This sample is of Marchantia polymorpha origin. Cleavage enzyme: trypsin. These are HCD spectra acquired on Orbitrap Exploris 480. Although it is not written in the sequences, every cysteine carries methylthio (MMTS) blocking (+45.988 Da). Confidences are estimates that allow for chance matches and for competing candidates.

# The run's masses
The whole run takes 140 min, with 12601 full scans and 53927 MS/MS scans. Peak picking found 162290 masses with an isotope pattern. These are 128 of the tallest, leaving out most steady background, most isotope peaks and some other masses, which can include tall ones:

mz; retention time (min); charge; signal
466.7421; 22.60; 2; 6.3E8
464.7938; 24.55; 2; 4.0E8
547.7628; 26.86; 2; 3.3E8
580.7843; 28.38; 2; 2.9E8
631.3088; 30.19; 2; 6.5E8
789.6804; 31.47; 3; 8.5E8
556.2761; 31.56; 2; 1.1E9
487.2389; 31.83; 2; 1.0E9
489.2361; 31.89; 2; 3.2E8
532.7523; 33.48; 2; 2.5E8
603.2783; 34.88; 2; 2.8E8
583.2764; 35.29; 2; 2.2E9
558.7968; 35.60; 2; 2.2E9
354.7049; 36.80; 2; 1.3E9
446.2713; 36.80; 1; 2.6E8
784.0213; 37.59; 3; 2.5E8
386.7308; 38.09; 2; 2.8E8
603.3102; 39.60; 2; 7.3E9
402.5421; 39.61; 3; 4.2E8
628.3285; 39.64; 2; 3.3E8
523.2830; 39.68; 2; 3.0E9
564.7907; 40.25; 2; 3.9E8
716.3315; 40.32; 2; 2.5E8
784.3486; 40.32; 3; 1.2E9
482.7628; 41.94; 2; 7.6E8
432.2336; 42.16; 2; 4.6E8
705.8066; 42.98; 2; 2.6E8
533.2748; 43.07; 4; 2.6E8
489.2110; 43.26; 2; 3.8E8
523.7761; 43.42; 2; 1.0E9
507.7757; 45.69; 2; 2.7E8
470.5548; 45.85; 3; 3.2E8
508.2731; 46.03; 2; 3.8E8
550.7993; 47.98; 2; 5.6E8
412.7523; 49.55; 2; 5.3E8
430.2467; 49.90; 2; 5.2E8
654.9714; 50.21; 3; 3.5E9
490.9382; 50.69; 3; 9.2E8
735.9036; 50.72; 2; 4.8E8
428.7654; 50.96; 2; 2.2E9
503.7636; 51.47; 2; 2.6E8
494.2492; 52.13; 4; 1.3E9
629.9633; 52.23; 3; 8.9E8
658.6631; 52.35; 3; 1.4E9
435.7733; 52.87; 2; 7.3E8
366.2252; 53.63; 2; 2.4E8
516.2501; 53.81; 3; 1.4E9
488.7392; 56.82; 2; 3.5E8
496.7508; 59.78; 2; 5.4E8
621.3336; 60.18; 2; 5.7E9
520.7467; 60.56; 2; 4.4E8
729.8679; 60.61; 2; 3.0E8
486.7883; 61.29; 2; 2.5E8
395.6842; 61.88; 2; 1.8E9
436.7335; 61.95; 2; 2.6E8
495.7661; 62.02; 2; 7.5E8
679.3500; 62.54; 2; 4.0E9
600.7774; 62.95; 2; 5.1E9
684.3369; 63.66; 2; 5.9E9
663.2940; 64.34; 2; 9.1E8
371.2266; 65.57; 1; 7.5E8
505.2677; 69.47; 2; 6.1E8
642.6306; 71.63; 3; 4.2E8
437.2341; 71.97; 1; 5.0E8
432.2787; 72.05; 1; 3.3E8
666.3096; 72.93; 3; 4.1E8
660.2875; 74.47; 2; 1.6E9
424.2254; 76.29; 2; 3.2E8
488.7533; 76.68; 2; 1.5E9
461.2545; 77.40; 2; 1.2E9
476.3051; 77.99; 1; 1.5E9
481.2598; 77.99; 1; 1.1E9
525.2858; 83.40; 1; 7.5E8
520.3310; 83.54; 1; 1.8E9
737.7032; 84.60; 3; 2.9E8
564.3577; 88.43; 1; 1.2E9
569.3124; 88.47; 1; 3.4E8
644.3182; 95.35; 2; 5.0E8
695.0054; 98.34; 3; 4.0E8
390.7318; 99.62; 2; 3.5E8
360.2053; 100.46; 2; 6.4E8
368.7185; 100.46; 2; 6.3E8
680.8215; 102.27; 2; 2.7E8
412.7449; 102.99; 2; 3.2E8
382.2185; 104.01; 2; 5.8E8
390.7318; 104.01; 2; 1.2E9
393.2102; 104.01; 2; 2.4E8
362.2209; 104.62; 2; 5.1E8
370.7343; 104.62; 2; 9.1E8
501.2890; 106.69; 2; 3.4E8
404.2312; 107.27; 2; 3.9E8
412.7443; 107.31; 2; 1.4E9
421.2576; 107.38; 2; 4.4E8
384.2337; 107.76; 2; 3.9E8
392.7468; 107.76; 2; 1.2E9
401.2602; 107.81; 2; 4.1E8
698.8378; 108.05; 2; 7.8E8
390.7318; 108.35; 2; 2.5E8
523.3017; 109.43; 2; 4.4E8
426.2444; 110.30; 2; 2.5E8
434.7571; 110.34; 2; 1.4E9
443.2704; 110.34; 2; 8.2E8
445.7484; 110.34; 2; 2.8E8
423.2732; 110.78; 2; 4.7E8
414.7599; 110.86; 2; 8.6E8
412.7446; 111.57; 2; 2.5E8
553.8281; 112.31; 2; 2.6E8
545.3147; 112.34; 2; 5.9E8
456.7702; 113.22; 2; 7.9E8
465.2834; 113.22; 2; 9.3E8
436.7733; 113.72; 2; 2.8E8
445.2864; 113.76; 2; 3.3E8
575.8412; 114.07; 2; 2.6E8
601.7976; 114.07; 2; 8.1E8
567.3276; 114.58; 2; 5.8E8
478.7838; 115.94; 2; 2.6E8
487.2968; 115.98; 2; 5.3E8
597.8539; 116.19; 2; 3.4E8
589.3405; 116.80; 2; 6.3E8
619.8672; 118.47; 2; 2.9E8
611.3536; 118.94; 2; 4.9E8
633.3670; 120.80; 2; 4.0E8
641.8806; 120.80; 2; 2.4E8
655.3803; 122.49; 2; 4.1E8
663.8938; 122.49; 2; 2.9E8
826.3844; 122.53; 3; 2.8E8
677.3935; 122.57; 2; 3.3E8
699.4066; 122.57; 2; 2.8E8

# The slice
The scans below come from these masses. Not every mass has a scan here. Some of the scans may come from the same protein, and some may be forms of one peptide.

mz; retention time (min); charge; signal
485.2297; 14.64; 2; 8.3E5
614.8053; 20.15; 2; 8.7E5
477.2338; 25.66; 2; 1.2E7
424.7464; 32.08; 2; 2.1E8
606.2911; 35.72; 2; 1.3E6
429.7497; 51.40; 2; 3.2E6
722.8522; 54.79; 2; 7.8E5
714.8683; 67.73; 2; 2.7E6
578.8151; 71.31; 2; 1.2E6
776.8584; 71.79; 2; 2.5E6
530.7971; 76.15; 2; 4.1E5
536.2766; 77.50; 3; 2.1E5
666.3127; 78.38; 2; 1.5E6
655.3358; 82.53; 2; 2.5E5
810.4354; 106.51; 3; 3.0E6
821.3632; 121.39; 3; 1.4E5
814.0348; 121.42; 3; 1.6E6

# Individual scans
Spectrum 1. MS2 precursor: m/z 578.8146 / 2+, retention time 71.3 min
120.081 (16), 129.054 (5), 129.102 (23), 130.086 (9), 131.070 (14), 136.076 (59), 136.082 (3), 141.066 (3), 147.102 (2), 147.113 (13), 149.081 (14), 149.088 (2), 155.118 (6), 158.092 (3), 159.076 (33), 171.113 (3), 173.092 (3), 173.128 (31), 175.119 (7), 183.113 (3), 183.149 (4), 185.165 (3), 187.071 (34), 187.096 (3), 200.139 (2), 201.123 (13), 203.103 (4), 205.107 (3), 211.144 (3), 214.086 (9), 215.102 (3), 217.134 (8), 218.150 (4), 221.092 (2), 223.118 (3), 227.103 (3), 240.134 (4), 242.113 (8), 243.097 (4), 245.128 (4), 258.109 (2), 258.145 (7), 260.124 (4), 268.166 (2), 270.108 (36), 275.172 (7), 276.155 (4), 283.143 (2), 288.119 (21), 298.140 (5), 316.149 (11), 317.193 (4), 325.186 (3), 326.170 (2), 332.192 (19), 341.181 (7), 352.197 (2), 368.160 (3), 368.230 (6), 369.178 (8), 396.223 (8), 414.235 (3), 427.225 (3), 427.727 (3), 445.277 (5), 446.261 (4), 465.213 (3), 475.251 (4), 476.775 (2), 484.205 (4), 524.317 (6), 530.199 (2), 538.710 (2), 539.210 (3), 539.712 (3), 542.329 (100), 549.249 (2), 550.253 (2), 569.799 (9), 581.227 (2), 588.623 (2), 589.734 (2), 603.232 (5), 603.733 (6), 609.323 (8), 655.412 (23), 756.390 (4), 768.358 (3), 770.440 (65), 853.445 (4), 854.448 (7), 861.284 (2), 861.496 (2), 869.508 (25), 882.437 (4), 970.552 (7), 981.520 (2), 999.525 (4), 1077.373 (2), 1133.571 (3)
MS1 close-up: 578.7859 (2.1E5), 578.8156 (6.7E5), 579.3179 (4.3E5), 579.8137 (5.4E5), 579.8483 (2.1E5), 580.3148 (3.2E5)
Call: DATVDIPLGGAK
Estimated probability: 99%
From: Secretory carrier-associated membrane protein (MARPO_0055s0011, A0A2R6WV43)
Explained peaks: 129.102 (y1-H2O+); 130.086 (y1-NH3+); 147.113 (y1+); 159.076 (a2+); 171.113 (internal LG); 173.092 (internal AT); 183.149 (internal IP-CO); 187.071 (b2+); 200.139 (y2-H2O+); 201.123 (y2-NH3+); 211.144 (internal IP); 215.102 (internal VD); 218.150 (y2+); 258.145 (y3-NH3+); 260.124 (a3+); 268.166 (internal PLG); 270.108 (b3-H2O+); 275.172 (y3+); 288.119 (b3+); 298.140 (internal TVD-H2O); 316.149 (internal TVD); 325.186 (internal PLGG); 326.170 (internal DIP); 332.192 (y4+); 369.178 (b4-H2O+); 396.223 (internal PLGGA); 445.277 (y5+); 476.775 (y10-H2O++); 484.205 (b5-H2O+); 542.329 (y6+); 655.412 (y7+); 770.440 (y8+); 869.508 (y9+); 970.552 (y10+)

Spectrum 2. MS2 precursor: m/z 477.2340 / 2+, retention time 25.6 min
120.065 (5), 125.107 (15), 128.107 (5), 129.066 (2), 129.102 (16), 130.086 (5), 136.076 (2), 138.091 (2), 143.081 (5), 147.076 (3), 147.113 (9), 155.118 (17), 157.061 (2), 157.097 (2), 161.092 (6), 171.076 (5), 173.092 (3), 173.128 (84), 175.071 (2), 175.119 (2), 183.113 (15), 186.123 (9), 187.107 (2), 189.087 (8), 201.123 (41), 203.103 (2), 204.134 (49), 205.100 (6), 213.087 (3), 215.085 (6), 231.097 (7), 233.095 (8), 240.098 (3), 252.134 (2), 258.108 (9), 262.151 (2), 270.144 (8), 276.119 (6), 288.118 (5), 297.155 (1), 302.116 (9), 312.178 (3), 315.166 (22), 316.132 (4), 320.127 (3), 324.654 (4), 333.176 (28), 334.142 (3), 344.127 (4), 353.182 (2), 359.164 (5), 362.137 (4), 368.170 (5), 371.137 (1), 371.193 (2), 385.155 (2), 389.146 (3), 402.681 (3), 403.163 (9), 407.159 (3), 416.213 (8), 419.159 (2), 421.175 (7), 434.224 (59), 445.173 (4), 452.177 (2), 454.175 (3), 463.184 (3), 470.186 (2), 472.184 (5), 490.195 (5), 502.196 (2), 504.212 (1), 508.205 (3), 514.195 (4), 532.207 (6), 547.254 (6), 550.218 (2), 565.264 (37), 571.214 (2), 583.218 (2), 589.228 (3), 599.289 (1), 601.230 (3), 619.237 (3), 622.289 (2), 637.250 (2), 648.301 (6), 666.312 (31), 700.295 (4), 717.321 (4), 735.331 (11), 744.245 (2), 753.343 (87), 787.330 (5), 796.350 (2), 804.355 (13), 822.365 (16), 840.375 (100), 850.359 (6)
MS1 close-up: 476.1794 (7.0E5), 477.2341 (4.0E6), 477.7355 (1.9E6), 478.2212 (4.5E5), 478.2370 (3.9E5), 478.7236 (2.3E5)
Call: LSSTMTEGK
Estimated probability: 99%
From: Dihydrolipoamide acetyltransferase component of pyruvate dehydrogenase complex (AXG93_2190s1000, A0A176WGC8)
Explained peaks: 129.102 (y1-H2O+); 130.086 (y1-NH3+); 147.076 (internal SS-CO); 147.113 (y1+); 157.061 (internal SS-H2O); 161.092 (internal ST-CO); 171.076 (internal ST-H2O); 173.128 (a2+); 175.071 (internal SS); 183.113 (b2-H2O+); 186.123 (y2-H2O+); 187.107 (y2-NH3+); 189.087 (internal ST); 201.123 (b2+); 203.103 (internal TE-CO); 204.134 (y2+); 205.100 (internal TM-CO); 213.087 (internal TE-H2O); 215.085 (internal TM-H2O); 231.097 (internal TE); 233.095 (internal TM); 258.108 (internal SST-H2O); 270.144 (b3-H2O+); 276.119 (internal SST); 288.118 (internal TEG); 302.116 (internal STM-H2O); 315.166 (y3-H2O+); 316.132 (internal TMT-H2O); 320.127 (internal STM); 324.654 (y6-H2O++); 333.176 (y3+); 334.142 (internal TMT); 344.127 (internal MTE-H2O); 362.137 (internal MTE); 368.170 (y7-H2O++); 371.193 (b4-H2O+); 407.159 (internal SSTM); 416.213 (y4-H2O+); 419.159 (internal MTEG); 421.175 (internal STMT); 434.224 (y4+); 463.184 (internal TMTE); 547.254 (y5-H2O+); 565.264 (y5+); 648.301 (y6-H2O+); 666.312 (y6+); 735.331 (y7-H2O+); 753.343 (y7+); 822.365 (y8-H2O+); 840.375 (y8+)

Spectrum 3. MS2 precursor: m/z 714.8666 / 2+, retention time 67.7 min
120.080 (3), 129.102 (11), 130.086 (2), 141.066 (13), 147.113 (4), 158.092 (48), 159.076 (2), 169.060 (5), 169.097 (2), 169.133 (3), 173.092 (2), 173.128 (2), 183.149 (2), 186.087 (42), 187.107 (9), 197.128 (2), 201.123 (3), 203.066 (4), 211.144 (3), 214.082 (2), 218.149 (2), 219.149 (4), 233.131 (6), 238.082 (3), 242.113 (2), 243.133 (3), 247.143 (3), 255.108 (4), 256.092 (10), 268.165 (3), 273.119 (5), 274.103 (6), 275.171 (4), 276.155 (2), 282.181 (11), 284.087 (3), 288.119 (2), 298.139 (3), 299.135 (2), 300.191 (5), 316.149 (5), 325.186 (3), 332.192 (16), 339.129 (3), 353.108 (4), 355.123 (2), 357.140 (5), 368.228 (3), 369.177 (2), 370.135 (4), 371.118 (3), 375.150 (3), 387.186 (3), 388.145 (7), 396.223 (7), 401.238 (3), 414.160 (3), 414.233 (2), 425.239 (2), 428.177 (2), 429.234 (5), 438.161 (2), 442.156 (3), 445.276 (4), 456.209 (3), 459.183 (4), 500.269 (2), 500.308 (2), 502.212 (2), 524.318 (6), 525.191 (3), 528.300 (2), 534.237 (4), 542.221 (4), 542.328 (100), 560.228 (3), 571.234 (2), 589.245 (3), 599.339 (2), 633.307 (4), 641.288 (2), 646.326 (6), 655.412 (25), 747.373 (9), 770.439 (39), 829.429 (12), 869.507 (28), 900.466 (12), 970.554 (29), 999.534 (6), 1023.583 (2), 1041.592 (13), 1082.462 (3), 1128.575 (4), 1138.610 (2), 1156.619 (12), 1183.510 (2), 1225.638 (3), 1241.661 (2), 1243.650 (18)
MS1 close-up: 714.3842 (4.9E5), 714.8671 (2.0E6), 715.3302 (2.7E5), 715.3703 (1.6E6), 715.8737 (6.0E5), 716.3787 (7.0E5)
Against scan 1, this peptide measures about 272.10 Da heavier. The peaks in common include scan 1's y3+, y4+, y5+, y6+, y7+, y8+, y9+ and y10+. Shifted by that mass: scan 1's b2+ to 459.183 (b5+ here), b3+ to 560.228 (b6+ here).
Call: NASDATVDIPLGGAK
Estimated probability: 99%
From: Secretory carrier-associated membrane protein (MARPO_0055s0011, A0A2R6WV43)
Explained peaks: 129.102 (y1-H2O+); 130.086 (y1-NH3+); 141.066 (internal AS-H2O); 147.113 (y1+); 158.092 (a2+); 159.076 (internal AS); 169.060 (b2-NH3+); 173.092 (internal AT); 183.149 (internal IP-CO); 186.087 (b2+); 201.123 (y2-NH3+); 203.066 (internal SD); 211.144 (internal IP); 218.149 (y2+); 255.108 (b3-H2O+); 256.092 (b3-NH3+); 268.165 (internal PLG); 273.119 (b3+); 274.103 (internal ASD); 275.171 (y3+); 288.119 (internal DAT); 298.139 (internal TVD-H2O); 316.149 (internal TVD); 325.186 (internal PLGG); 332.192 (y4+); 370.135 (b4-H2O+); 371.118 (b4-NH3+); 375.150 (internal SDAT); 387.186 (internal DATV); 388.145 (b4+); 396.223 (internal PLGGA); 425.239 (internal VDIP); 429.234 (internal TVDI); 442.156 (b5-NH3+); 445.276 (y5+); 459.183 (b5+); 542.221 (b6-H2O+); 542.328 (y6+); 560.228 (b6+); 641.288 (b7-H2O+); 655.412 (y7+); 770.439 (y8+); 869.507 (y9+); 970.554 (y10+); 1023.583 (y11-H2O+); 1041.592 (y11+); 1138.610 (y12-H2O+); 1156.619 (y12+); 1225.638 (y13-H2O+); 1243.650 (y13+)

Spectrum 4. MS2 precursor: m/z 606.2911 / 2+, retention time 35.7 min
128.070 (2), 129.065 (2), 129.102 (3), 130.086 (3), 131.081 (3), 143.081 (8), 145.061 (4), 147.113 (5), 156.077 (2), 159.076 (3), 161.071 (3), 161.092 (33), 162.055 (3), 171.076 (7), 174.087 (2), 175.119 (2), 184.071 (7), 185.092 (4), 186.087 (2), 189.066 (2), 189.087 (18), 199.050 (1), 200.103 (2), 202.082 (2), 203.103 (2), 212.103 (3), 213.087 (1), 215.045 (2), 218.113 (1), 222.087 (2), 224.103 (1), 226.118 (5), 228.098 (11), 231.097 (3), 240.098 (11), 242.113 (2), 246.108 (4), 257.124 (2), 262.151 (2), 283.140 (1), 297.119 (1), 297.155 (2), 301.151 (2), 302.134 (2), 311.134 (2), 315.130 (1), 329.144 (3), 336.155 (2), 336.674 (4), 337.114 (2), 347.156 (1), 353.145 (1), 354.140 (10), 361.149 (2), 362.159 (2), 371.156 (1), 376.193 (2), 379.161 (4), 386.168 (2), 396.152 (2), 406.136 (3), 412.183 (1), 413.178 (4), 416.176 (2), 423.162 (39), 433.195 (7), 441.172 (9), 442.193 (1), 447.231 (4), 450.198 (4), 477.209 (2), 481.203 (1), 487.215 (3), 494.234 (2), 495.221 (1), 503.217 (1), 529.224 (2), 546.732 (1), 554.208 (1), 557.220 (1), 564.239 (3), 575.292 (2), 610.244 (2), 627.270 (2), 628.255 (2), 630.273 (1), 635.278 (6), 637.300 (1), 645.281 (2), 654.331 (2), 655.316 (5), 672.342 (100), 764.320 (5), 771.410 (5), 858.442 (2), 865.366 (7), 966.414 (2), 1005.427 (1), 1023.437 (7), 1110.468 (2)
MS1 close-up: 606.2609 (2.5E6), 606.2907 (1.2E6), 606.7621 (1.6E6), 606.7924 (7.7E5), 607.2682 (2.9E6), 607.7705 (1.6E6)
Call: [Gln->pyro-Glu]-QQNSVPQANSR
Estimated probability: 99%
From: Secretory carrier-associated membrane protein (MARPO_0055s0011, A0A2R6WV43)
Explained peaks: 174.087 (internal NS-CO); 175.119 (y1+); 184.071 (internal NS-H2O); 186.087 (internal AN); 200.103 (internal QA); 202.082 (internal NS); 212.103 (a2+); 222.087 (b2-H2O+); 226.118 (internal PQ); 240.098 (b2+); 262.151 (y2+); 283.140 (internal NSV-H2O); 297.155 (internal PQA); 301.151 (internal NSV); 336.674 (y6++); 337.114 (b3-NH3+); 354.140 (b3+); 376.193 (y3+); 413.178 (a4+); 423.162 (b4-H2O+); 441.172 (b4+); 447.231 (y4+); 575.292 (y5+); 654.331 (y6-H2O+); 655.316 (y6-NH3+); 672.342 (y6+); 771.410 (y7+); 858.442 (y8+)

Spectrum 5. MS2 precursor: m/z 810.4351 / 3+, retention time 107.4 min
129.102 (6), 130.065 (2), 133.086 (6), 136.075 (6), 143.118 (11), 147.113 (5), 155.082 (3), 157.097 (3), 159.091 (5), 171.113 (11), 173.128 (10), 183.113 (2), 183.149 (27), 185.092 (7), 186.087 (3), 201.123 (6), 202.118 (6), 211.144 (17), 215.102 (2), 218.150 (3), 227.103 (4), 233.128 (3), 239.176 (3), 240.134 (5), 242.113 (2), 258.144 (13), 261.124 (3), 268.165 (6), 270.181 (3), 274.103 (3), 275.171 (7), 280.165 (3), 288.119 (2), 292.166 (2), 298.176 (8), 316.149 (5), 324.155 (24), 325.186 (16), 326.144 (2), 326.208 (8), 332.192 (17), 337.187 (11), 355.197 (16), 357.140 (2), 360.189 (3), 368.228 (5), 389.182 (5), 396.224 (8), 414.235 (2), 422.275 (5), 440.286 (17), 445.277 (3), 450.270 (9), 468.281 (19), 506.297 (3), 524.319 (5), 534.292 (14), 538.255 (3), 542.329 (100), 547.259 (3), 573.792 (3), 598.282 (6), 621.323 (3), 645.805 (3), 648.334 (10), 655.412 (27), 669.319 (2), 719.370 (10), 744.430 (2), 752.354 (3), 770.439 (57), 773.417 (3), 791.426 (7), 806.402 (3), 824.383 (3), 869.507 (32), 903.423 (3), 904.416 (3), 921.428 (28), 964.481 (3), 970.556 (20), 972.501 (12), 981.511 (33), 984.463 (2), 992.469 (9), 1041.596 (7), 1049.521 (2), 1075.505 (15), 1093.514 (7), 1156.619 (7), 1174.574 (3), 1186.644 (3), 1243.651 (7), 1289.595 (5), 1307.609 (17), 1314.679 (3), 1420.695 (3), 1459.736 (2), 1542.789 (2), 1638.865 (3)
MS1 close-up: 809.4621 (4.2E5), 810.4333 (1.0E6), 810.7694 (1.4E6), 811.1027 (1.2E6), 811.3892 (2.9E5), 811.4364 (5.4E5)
Relative to scan 3, this peptide measures about 1000.56 Da heavier. Shared peaks include that scan's y6+, y7+, y8+, y9+, y10+, y11+, y12+ and y13+. Shifted by that mass: that scan's b2+ to 1186.644 (b12+ here), b5+ to 1459.736 (b15+ here).
Call: GLSPLPPEPLNASDATVDIPLGGAK
Estimated probability: 99%
From: Secretory carrier-associated membrane protein (MARPO_0055s0011, A0A2R6WV43)
Explained peaks: 129.102 (y1-H2O+); 143.118 (a2+); 147.113 (y1+); 157.097 (internal SP-CO); 171.113 (b2+); 183.149 (internal PL-CO); 185.092 (internal SP); 186.087 (internal NA); 201.123 (y2-NH3+); 211.144 (internal PL); 215.102 (internal VD); 218.150 (y2+); 227.103 (internal PE); 240.134 (b3-H2O+); 258.144 (b3+); 268.165 (internal PLG); 274.103 (internal ASD); 275.171 (y3+); 280.165 (internal LSP-H2O); 288.119 (internal DAT); 298.176 (internal LSP); 316.149 (internal TVD); 324.155 (internal PPE); 325.186 (internal PLN); 332.192 (y4+); 337.187 (b4-H2O+); 355.197 (b4+); 396.224 (internal PLNA); 440.286 (a5+); 445.277 (y5+); 450.270 (b5-H2O+); 468.281 (b5+); 534.292 (internal PLPPE); 542.329 (y6+); 598.282 (internal PLNASD); 648.334 (internal PPEPLN); 655.412 (y7+); 770.439 (y8+); 773.417 (b8-H2O+); 791.426 (b8+); 869.507 (y9+); 970.556 (y10+); 972.501 (y20-H2O++); 981.511 (y20++); 1041.596 (y11+); 1156.619 (y12+); 1186.644 (b12+); 1243.651 (y13+); 1314.679 (y14+); 1459.736 (b15+); 1542.789 (b16-H2O+); 1638.865 (y17+)

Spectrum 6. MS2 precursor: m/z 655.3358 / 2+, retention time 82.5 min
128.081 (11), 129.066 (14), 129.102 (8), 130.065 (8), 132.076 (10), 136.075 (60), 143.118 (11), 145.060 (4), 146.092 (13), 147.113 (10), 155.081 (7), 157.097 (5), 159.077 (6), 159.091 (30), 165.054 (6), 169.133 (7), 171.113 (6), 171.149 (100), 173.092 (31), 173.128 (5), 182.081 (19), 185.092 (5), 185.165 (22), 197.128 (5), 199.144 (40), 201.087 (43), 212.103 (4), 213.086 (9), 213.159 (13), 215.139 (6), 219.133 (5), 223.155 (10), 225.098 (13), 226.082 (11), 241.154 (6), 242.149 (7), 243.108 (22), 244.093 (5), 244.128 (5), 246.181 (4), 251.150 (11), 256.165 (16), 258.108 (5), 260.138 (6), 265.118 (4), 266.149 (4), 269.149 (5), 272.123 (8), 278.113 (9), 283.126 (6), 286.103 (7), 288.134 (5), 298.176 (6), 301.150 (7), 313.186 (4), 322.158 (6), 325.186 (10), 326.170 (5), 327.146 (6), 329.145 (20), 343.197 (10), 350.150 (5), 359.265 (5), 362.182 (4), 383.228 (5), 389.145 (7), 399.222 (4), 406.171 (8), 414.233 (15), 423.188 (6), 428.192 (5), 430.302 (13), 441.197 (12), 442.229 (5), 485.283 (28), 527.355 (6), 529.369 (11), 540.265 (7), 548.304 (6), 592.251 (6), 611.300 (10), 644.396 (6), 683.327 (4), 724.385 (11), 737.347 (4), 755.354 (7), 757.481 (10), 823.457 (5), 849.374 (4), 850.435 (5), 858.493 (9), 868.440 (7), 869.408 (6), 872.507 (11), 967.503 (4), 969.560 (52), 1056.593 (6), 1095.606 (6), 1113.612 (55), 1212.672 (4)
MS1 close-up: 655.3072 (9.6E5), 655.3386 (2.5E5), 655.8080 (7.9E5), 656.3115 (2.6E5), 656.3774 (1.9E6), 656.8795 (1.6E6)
Call: none found

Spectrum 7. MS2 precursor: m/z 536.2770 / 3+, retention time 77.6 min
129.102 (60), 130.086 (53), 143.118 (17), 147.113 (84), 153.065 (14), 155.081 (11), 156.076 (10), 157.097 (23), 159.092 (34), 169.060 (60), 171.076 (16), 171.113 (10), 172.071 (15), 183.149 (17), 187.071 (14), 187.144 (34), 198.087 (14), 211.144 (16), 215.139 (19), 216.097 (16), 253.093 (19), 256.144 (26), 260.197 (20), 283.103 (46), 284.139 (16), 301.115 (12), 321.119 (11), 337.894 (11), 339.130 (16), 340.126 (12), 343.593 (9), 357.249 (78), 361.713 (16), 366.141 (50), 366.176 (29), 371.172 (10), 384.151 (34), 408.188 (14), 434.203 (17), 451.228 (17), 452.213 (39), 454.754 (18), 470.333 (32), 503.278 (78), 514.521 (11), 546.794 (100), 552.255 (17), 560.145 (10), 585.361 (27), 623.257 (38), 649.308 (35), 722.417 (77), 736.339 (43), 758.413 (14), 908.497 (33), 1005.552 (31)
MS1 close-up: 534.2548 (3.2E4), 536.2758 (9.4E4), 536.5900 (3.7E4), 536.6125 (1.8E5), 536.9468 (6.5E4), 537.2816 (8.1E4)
Call: EGNTISPWHDIPLK
Estimated probability: 99%
From: inorganic diphosphatase (AXG93_2210s1200, A0A176VZA4)
Explained peaks: 129.102 (y1-H2O+); 130.086 (y1-NH3+); 147.113 (y1+); 159.092 (immonium W); 169.060 (b2-H2O+); 172.071 (internal GN); 183.149 (internal IP-CO); 187.071 (b2+); 187.144 (internal TI-CO); 198.087 (internal NT-H2O); 211.144 (internal IP); 215.139 (internal TI); 216.097 (internal NT); 253.093 (internal HD); 256.144 (internal PW-CO); 260.197 (y2+); 283.103 (b3-H2O+); 284.139 (internal PW); 301.115 (b3+); 357.249 (y3+); 361.713 (y6++); 366.176 (internal HDI); 371.172 (internal SPW); 384.151 (b4-H2O+); 454.754 (y7++); 470.333 (y4+); 503.278 (y8++); 546.794 (y9++); 552.255 (internal WHDI); 585.361 (y5+); 649.308 (internal PWHDI); 722.417 (y6+); 908.497 (y7+); 1005.552 (y8+)

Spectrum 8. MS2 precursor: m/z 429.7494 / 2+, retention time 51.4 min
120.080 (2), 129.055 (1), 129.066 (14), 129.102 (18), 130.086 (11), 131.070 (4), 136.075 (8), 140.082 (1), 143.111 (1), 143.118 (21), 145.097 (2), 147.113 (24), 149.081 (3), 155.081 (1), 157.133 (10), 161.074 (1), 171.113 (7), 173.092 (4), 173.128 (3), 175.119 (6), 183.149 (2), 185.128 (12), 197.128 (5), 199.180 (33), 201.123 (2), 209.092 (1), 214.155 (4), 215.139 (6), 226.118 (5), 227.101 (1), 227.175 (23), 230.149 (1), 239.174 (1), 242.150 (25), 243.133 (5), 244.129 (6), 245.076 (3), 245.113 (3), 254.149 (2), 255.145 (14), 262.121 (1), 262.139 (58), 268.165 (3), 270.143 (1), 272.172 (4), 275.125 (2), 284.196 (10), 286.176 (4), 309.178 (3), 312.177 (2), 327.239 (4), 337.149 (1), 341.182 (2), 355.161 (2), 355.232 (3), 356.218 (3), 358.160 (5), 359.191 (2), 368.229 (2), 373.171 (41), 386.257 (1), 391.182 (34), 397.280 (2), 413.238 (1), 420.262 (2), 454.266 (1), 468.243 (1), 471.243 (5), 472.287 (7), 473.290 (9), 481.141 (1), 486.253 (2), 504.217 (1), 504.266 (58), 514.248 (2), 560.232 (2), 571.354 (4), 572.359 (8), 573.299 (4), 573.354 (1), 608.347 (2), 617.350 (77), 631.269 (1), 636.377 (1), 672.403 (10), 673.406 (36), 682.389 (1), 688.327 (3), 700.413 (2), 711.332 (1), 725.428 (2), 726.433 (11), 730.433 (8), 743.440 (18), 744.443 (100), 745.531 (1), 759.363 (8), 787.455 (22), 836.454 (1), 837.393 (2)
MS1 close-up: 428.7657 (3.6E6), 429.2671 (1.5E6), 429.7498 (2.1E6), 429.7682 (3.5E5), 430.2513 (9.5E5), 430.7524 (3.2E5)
Call: AGILIEDK
Estimated probability: 99%
From: Secretory carrier-associated membrane protein (MARPO_0055s0011, A0A2R6WV43)
Explained peaks: 129.066 (b2+); 129.102 (y1-H2O+); 130.086 (y1-NH3+); 143.118 (internal GI-CO); 147.113 (y1+); 171.113 (internal GI); 199.180 (internal IL-CO); 214.155 (a3+); 215.139 (internal IE-CO); 227.175 (internal IL); 242.150 (b3+); 243.133 (internal IE); 244.129 (y2-H2O+); 245.076 (internal ED); 245.113 (y2-NH3+); 262.139 (y2+); 284.196 (internal GIL); 309.178 (y5++); 327.239 (a4+); 355.232 (b4+); 356.218 (internal LIE); 358.160 (internal IED); 373.171 (y3-H2O+); 391.182 (y3+); 397.280 (internal GILI); 471.243 (internal LIED); 486.253 (y4-H2O+); 504.266 (y4+); 617.350 (y5+); 730.433 (y6+); 787.455 (y7+)

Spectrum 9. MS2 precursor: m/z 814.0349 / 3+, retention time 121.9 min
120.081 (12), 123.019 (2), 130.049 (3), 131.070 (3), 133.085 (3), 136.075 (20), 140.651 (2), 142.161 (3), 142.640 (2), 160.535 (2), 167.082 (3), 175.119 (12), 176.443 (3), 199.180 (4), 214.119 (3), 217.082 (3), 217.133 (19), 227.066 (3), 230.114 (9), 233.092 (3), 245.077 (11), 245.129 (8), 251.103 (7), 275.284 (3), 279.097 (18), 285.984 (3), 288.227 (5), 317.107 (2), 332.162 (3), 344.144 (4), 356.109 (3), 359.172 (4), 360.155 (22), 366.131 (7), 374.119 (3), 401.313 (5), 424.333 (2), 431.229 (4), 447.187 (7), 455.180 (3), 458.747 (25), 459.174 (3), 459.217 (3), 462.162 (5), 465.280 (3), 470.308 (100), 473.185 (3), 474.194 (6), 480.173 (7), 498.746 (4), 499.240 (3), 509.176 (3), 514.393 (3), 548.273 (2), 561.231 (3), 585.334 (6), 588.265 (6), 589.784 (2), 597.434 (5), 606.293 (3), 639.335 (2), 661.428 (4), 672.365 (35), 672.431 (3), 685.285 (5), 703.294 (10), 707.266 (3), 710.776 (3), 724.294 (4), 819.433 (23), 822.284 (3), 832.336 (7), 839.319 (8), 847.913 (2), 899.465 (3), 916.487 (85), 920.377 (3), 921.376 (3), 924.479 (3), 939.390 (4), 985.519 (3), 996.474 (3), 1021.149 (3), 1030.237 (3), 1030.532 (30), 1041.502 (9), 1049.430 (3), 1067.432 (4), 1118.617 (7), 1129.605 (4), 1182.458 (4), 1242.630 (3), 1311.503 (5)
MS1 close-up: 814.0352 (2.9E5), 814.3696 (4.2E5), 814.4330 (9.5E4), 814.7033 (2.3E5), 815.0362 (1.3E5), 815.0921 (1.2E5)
Call: YDSNPFDVEDEVNPFSDPVVR
Estimated probability: 99%
From: Secretory carrier-associated membrane protein (MARPO_0055s0011, A0A2R6WV43)
Explained peaks: 120.081 (immonium F); 136.075 (immonium Y); 175.119 (y1+); 214.119 (internal VN); 217.082 (internal ED-CO); 217.133 (internal PF-CO); 227.066 (internal ED-H2O); 245.077 (internal ED); 245.129 (internal PF); 251.103 (a2+); 279.097 (b2+); 317.107 (internal DSN); 332.162 (internal PFS); 344.144 (internal DVE); 356.109 (internal EDE-H2O); 359.172 (internal NPF); 360.155 (internal PFD); 366.131 (b3+); 374.119 (internal EDE); 447.187 (internal PFSD); 458.747 (y8++); 459.174 (internal DVED); 462.162 (b4-H2O+); 470.308 (y4+); 473.185 (internal VEDE); 480.173 (b4+); 585.334 (y5+); 588.265 (internal PFDVE); 672.365 (y6+); 703.294 (internal PFDVED); 707.266 (b6-NH3+); 724.294 (b6+); 819.433 (y7+); 822.284 (b7-NH3+); 839.319 (b7+); 899.465 (y8-NH3+); 916.487 (y8+); 920.377 (b8-H2O+); 1030.532 (y9+); 1049.430 (b9-H2O+); 1067.432 (b9+); 1129.605 (y10+); 1182.458 (b10+); 1311.503 (b11+)

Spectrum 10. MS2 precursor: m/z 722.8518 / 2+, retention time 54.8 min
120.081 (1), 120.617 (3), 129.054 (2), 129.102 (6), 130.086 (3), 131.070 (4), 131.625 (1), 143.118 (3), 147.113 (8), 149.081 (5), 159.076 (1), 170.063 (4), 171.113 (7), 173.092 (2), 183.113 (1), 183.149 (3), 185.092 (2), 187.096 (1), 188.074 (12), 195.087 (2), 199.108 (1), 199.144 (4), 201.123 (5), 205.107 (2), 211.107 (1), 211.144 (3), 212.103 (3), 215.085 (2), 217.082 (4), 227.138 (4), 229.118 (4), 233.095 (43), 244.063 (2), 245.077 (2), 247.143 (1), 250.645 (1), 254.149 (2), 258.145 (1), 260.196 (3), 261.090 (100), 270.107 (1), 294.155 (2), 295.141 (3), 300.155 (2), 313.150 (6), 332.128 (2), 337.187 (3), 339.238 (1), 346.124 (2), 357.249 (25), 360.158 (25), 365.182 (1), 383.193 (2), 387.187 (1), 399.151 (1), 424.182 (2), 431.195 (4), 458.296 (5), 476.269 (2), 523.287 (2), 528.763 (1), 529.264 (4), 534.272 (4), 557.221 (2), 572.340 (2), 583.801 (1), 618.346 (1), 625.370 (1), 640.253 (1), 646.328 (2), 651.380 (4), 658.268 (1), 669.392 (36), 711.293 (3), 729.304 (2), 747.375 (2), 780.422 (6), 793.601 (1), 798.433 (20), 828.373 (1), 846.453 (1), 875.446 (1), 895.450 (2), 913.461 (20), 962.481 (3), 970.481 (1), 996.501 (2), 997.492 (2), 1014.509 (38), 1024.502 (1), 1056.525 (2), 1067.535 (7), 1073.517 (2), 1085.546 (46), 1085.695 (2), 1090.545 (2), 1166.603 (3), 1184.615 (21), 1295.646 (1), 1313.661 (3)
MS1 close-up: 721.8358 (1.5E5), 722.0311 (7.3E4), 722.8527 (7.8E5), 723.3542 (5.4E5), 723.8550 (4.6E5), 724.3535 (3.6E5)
Call: MEVATDEPNTPIK
Estimated probability: 99%
From: inorganic diphosphatase (AXG93_2210s1200, A0A176VZA4)
Explained peaks: 129.102 (y1-H2O+); 130.086 (y1-NH3+); 143.118 (internal VA-CO); 147.113 (y1+); 171.113 (internal VA); 173.092 (internal AT); 183.149 (internal PI-CO); 199.108 (internal TP); 201.123 (internal EV-CO); 211.107 (internal EV-H2O); 211.144 (internal PI); 212.103 (internal PN); 217.082 (internal TD); 229.118 (internal EV); 233.095 (a2+); 245.077 (internal DE); 260.196 (y2+); 261.090 (b2+); 295.141 (internal PNT-H2O); 300.155 (internal EVA); 313.150 (internal PNT); 339.238 (y3-H2O+); 346.124 (internal TDE); 357.249 (y3+); 360.158 (b3+); 387.187 (internal VATD); 431.195 (b4+); 458.296 (y4+); 523.287 (internal PNTPI); 534.272 (y10-H2O++); 572.340 (y5+); 583.801 (y11-H2O++); 651.380 (y6-H2O+); 669.392 (y6+); 780.422 (y7-H2O+); 798.433 (y7+); 895.450 (y8-H2O+); 913.461 (y8+); 996.501 (y9-H2O+); 1014.509 (y9+); 1067.535 (y10-H2O+); 1085.546 (y10+); 1166.603 (y11-H2O+); 1184.615 (y11+); 1295.646 (y12-H2O+); 1313.661 (y12+)

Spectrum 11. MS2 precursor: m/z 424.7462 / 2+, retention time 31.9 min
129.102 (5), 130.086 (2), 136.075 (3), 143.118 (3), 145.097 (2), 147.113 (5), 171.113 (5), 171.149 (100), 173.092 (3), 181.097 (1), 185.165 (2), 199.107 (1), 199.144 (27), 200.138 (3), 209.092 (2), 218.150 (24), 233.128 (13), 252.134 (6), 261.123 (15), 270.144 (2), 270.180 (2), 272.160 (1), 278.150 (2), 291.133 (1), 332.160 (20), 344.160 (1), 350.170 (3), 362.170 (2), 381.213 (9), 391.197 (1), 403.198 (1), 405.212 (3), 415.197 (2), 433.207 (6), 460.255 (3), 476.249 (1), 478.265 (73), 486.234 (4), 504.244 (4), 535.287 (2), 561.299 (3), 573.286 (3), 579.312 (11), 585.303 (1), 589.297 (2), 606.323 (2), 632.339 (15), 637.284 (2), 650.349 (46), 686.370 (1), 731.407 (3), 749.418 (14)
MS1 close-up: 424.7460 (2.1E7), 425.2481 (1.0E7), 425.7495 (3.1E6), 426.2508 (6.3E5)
Call: VVATPYAK
Estimated probability: 99%
From: Dihydrolipoamide acetyltransferase component of pyruvate dehydrogenase complex (AXG93_2190s1000, A0A176WGC8)
Explained peaks: 129.102 (y1-H2O+); 130.086 (y1-NH3+); 136.075 (immonium Y); 143.118 (internal VA-CO); 145.097 (internal AT-CO); 147.113 (y1+); 171.113 (internal VA); 171.149 (a2+); 173.092 (internal AT); 181.097 (internal TP-H2O); 199.107 (internal TP); 199.144 (b2+); 200.138 (y2-H2O+); 218.150 (y2+); 233.128 (internal PY-CO); 252.134 (internal ATP-H2O); 261.123 (internal PY); 270.144 (internal ATP); 270.180 (b3+); 272.160 (internal VAT); 332.160 (internal PYA); 344.160 (internal TPY-H2O); 362.170 (internal TPY); 381.213 (y3+); 433.207 (internal ATPY); 460.255 (y4-H2O+); 478.265 (y4+); 561.299 (y5-H2O+); 579.312 (y5+); 632.339 (y6-H2O+); 650.349 (y6+); 731.407 (y7-H2O+); 749.418 (y7+)

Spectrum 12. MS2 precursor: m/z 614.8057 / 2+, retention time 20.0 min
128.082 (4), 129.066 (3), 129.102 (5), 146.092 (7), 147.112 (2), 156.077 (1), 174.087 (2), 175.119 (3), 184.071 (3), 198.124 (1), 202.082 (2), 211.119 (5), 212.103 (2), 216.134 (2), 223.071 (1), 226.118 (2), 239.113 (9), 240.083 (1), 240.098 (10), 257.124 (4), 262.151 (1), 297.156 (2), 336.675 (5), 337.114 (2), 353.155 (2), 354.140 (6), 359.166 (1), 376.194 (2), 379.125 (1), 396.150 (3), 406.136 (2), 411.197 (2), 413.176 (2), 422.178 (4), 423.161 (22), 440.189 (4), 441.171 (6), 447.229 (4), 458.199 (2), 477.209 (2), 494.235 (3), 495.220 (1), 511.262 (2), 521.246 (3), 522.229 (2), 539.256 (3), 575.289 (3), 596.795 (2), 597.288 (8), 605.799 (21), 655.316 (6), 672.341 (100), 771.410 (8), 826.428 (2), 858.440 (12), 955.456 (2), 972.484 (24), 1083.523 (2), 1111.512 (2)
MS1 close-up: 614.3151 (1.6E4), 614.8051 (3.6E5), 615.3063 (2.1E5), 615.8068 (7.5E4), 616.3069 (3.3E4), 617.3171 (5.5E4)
Against scan 4, this peptide measures about 17.03 Da heavier. Recurring here: that scan's y2+, y3+, y4+, y5+, y6+, y6++, y7+ and y8+. Shifted by that mass: scan 4's b2+ to 257.124, b4+ to 458.199.
Call: QQNSVPQANSR
Estimated probability: 99%
From: Secretory carrier-associated membrane protein (MARPO_0055s0011, A0A2R6WV43)
Explained peaks: 174.087 (internal NS-CO); 175.119 (y1+); 184.071 (internal NS-H2O); 198.124 (internal PQ-CO); 202.082 (internal NS); 226.118 (internal PQ); 239.113 (b2-H2O+); 240.098 (b2-NH3+); 257.124 (b2+); 262.151 (y2+); 297.156 (internal PQA); 336.675 (y6++); 353.155 (b3-H2O+); 354.140 (b3-NH3+); 359.166 (y3-NH3+); 376.194 (y3+); 411.197 (internal PQAN); 440.189 (b4-H2O+); 441.171 (b4-NH3+); 447.229 (y4+); 458.199 (b4+); 539.256 (b5-H2O+); 575.289 (y5+); 605.799 (p-H2O++); 655.316 (y6-NH3+); 672.341 (y6+); 771.410 (y7+); 858.440 (y8+); 955.456 (y9-NH3+); 972.484 (y9+); 1083.523 (y10-NH3+)

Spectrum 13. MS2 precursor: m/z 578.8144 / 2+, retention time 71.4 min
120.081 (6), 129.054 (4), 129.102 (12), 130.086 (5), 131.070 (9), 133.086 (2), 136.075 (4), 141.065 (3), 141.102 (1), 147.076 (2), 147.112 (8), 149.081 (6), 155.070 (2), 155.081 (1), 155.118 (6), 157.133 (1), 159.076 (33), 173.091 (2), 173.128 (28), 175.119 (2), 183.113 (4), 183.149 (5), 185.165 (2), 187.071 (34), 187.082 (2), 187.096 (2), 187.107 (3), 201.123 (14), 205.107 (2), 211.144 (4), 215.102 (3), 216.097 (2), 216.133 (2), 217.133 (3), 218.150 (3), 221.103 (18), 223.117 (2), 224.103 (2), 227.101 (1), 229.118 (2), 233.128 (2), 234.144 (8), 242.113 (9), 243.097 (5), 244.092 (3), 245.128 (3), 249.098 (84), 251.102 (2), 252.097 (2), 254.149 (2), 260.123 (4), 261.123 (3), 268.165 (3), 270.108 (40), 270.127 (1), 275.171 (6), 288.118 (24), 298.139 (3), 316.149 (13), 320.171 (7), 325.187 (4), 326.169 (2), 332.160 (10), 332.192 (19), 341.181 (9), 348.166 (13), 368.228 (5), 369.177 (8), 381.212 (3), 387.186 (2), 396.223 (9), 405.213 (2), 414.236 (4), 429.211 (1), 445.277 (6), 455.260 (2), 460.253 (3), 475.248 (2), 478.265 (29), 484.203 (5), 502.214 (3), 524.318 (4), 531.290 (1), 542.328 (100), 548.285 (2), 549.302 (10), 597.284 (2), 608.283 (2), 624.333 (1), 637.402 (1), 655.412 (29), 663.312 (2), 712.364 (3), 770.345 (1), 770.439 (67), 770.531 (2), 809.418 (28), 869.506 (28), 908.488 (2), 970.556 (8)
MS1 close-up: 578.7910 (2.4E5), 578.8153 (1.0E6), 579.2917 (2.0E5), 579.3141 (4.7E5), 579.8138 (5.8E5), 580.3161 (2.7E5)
The same precursor as scan 1 and at about the same time. Recurring here: scan 1's y3+, y4+, y5+, y6+, y7+, y8+, y9+ and y10+.
Call: DATVDIPLGGAK
Estimated probability: 99%
From: Secretory carrier-associated membrane protein (MARPO_0055s0011, A0A2R6WV43)
Explained peaks: 129.102 (y1-H2O+); 130.086 (y1-NH3+); 147.112 (y1+); 155.081 (internal AT-H2O); 159.076 (a2+); 173.091 (internal AT); 183.149 (internal IP-CO); 187.071 (b2+); 187.107 (internal VD-CO); 201.123 (y2-NH3+); 211.144 (internal IP); 215.102 (internal VD); 218.150 (y2+); 229.118 (internal DI); 260.123 (a3+); 268.165 (internal PLG); 270.108 (b3-H2O+); 275.171 (y3+); 288.118 (b3+); 298.139 (internal TVD-H2O); 316.149 (internal TVD); 325.187 (internal PLGG); 326.169 (internal DIP); 332.192 (y4+); 369.177 (b4-H2O+); 387.186 (b4+); 396.223 (internal PLGGA); 445.277 (y5+); 484.203 (b5-H2O+); 502.214 (b5+); 542.328 (y6+); 597.284 (b6-H2O+); 655.412 (y7+); 770.439 (y8+); 869.506 (y9+); 970.556 (y10+)

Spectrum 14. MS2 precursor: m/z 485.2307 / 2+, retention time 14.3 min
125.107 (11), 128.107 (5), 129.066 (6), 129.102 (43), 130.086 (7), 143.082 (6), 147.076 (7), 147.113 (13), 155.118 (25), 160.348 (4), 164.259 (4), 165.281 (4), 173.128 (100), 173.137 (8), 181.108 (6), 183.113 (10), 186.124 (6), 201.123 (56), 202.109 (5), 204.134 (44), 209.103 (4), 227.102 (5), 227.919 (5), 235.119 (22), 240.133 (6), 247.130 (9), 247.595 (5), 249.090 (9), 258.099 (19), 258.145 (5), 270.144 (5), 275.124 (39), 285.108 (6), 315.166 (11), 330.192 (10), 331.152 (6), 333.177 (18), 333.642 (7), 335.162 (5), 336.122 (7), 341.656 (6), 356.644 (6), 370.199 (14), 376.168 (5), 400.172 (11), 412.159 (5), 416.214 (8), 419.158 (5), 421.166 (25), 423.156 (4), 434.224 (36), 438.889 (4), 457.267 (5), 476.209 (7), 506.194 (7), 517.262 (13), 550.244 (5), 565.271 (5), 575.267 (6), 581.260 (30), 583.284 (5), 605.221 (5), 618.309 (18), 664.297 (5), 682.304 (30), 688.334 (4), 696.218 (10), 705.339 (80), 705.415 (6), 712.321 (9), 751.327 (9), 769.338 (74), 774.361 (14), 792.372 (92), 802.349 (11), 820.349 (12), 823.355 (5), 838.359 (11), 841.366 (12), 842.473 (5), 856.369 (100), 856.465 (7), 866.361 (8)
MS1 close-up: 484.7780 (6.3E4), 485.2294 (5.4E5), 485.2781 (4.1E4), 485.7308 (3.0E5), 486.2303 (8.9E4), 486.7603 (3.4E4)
Relative to scan 2, this peptide measures about 15.99 Da heavier. Shared peaks include that scan's b2+, y1+, y2+, y3+ and y4+. Shifted by that mass: scan 2's y5+ to 581.260, y6+ to 682.304, y7+ to 769.338, y8+ to 856.369.
Call: LSSTM[Oxidation]TEGK
Estimated probability: 99%
From: Dihydrolipoamide acetyltransferase component of pyruvate dehydrogenase complex (AXG93_2190s1000, A0A176WGC8)
Explained peaks: 129.102 (y1-H2O+); 130.086 (y1-NH3+); 147.113 (y1+); 173.128 (a2+); 183.113 (b2-H2O+); 186.124 (y2-H2O+); 201.123 (b2+); 204.134 (y2+); 209.103 (y4-NH3++); 249.090 (internal TM[Oxidation]); 270.144 (b3-H2O+); 315.166 (y3-H2O+); 333.177 (y3+); 336.122 (internal STM[Oxidation]); 341.656 (y6++); 376.168 (y7-H2O++); 416.214 (y4-H2O+); 423.156 (internal SSTM[Oxidation]); 434.224 (y4+); 517.262 (y5-CH4SO+); 581.260 (y5+); 618.309 (y6-CH4SO+); 664.297 (y6-H2O+); 682.304 (y6+); 705.339 (y7-CH4SO+); 751.327 (y7-H2O+); 769.338 (y7+); 792.372 (y8-CH4SO+); 823.355 (b8+); 838.359 (y8-H2O+); 856.369 (y8+)

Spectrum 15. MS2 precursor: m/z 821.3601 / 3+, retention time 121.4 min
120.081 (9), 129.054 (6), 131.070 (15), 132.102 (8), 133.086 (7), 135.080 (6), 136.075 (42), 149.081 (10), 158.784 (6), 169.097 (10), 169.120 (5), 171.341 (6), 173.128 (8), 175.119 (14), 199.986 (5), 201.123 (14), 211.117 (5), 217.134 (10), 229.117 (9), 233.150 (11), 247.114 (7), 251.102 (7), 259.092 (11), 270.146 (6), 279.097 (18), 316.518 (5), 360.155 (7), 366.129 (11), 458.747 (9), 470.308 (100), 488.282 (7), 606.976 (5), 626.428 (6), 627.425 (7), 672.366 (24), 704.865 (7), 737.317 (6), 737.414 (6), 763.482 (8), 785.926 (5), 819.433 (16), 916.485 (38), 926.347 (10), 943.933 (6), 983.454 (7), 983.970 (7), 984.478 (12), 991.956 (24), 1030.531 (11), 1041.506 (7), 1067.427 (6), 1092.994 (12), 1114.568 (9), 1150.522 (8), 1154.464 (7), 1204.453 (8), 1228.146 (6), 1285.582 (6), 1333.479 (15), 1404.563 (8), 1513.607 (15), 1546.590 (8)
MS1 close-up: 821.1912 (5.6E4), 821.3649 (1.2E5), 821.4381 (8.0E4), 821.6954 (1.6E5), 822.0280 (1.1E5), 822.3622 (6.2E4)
Compared with scan 9, this peptide measures about 21.98 Da heavier. The peaks in common include scan 9's b9+, y1+, y4+, y6+, y7+, y8+, y8++ and y9+. Shifted by that mass: that scan's b11+ to 1333.479.
Call: YDSNPFDVEDEVNPFSDPVVR, carrying a sodium ion in place of a proton (+21.982 Da) at an undetermined site
Estimated probability: 90%
From: Secretory carrier-associated membrane protein (MARPO_0055s0011, A0A2R6WV43)
Explained peaks: 120.081 (immonium F); 136.075 (immonium Y); 175.119 (y1+); 201.123 (internal VE-CO); 229.117 (internal VE); 251.102 (a2+); 279.097 (b2+); 360.155 (internal PFD); 366.129 (b3+); 458.747 (y8++); 470.308 (y4+); 672.366 (y6+); 819.433 (y7+); 916.485 (y8+); 991.956 (y17++); 1030.531 (y9+); 1067.427 (b9+); 1333.479 (b11+); 1546.590 (b13+)

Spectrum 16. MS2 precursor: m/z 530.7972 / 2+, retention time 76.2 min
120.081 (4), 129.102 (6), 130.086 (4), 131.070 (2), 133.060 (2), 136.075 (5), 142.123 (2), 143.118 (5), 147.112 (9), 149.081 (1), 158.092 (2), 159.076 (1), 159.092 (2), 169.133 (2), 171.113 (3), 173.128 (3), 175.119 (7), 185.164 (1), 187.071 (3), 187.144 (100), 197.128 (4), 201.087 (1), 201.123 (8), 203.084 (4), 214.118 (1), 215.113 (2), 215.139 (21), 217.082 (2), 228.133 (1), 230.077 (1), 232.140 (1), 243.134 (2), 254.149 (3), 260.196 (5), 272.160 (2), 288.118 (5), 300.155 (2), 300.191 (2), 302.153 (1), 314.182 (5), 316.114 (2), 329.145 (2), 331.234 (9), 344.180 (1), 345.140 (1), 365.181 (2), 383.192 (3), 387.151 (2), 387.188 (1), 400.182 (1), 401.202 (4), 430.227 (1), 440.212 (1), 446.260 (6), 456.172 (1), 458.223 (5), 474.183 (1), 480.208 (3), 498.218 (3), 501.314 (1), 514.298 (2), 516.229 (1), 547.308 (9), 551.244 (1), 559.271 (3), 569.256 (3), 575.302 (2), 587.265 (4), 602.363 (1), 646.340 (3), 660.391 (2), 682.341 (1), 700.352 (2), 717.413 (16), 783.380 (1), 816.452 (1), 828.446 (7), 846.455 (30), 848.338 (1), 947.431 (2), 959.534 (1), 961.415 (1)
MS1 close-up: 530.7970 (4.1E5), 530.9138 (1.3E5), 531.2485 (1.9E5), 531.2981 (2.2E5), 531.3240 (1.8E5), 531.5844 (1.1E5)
Call: TLEGITDALK
Estimated probability: 99%
From: peptidylprolyl isomerase (AXG93_3818s1590, A0A176VH22)
Explained peaks: 129.102 (y1-H2O+); 130.086 (y1-NH3+); 143.118 (internal GI-CO); 147.112 (y1+); 159.076 (internal EG-CO); 171.113 (internal GI); 187.071 (internal EG); 187.144 (a2+); 197.128 (b2-H2O+); 215.139 (b2+); 217.082 (internal TD); 243.134 (internal LE); 254.149 (internal GIT-H2O); 260.196 (y2+); 272.160 (internal GIT); 288.118 (internal TDA); 300.155 (internal LEG); 331.234 (y3+); 344.180 (b3+); 383.192 (b4-H2O+); 387.188 (internal GITD); 401.202 (b4+); 446.260 (y4+); 547.308 (y5+); 660.391 (y6+); 717.413 (y7+); 783.380 (b8-H2O+); 828.446 (y8-H2O+); 846.455 (y8+); 959.534 (y9+)

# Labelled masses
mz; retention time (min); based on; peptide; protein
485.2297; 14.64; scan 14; LSSTM[Oxidation]TEGK; Dihydrolipoamide acetyltransferase component of pyruvate dehydrogenase complex (A0A176WGC8)
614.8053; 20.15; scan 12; QQNSVPQANSR; Secretory carrier-associated membrane protein (A0A2R6WV43)
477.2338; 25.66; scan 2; LSSTMTEGK; Dihydrolipoamide acetyltransferase component of pyruvate dehydrogenase complex (A0A176WGC8)
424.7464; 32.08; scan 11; VVATPYAK; Dihydrolipoamide acetyltransferase component of pyruvate dehydrogenase complex (A0A176WGC8)
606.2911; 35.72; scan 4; [Gln->pyro-Glu]-QQNSVPQANSR; Secretory carrier-associated membrane protein (A0A2R6WV43)
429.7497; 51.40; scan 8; AGILIEDK; Secretory carrier-associated membrane protein (A0A2R6WV43)
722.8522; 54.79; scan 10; MEVATDEPNTPIK; inorganic diphosphatase (A0A176VZA4)
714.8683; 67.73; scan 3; NASDATVDIPLGGAK; Secretory carrier-associated membrane protein (A0A2R6WV43)
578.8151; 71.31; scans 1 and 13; DATVDIPLGGAK; Secretory carrier-associated membrane protein (A0A2R6WV43)
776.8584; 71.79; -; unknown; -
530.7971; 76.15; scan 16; TLEGITDALK; peptidylprolyl isomerase (A0A176VH22)
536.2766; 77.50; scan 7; EGNTISPWHDIPLK; inorganic diphosphatase (A0A176VZA4)
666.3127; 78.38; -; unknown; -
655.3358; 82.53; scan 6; unknown; -
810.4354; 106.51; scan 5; GLSPLPPEPLNASDATVDIPLGGAK; Secretory carrier-associated membrane protein (A0A2R6WV43)
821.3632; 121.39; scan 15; YDSNPFDVEDEVNPFSDPVVR and a sodium ion in place of a proton (+21.982 Da), position not fixed by the fragments; Secretory carrier-associated membrane protein (A0A2R6WV43)
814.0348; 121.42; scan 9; YDSNPFDVEDEVNPFSDPVVR; Secretory carrier-associated membrane protein (A0A2R6WV43)

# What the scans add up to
- Scans 1, 3, 4, 5, 8, 9, 12, 13 and 15: 6 peptides of Secretory carrier-associated membrane protein (MARPO_0055s0011, A0A2R6WV43). These scans cover residues 5-25, 43-78 and 111-118 of its 313 residues.
- Scans 2, 11 and 14: 2 peptides of Dihydrolipoamide acetyltransferase component of pyruvate dehydrogenase complex (AXG93_2190s1000, A0A176WGC8). These scans cover residues 75-83 and 214-221 of its 514 residues.
- Scans 7 and 10: 2 peptides of inorganic diphosphatase (AXG93_2210s1200, A0A176VZA4). These scans cover residues 535-548 and 568-580 of its 749 residues.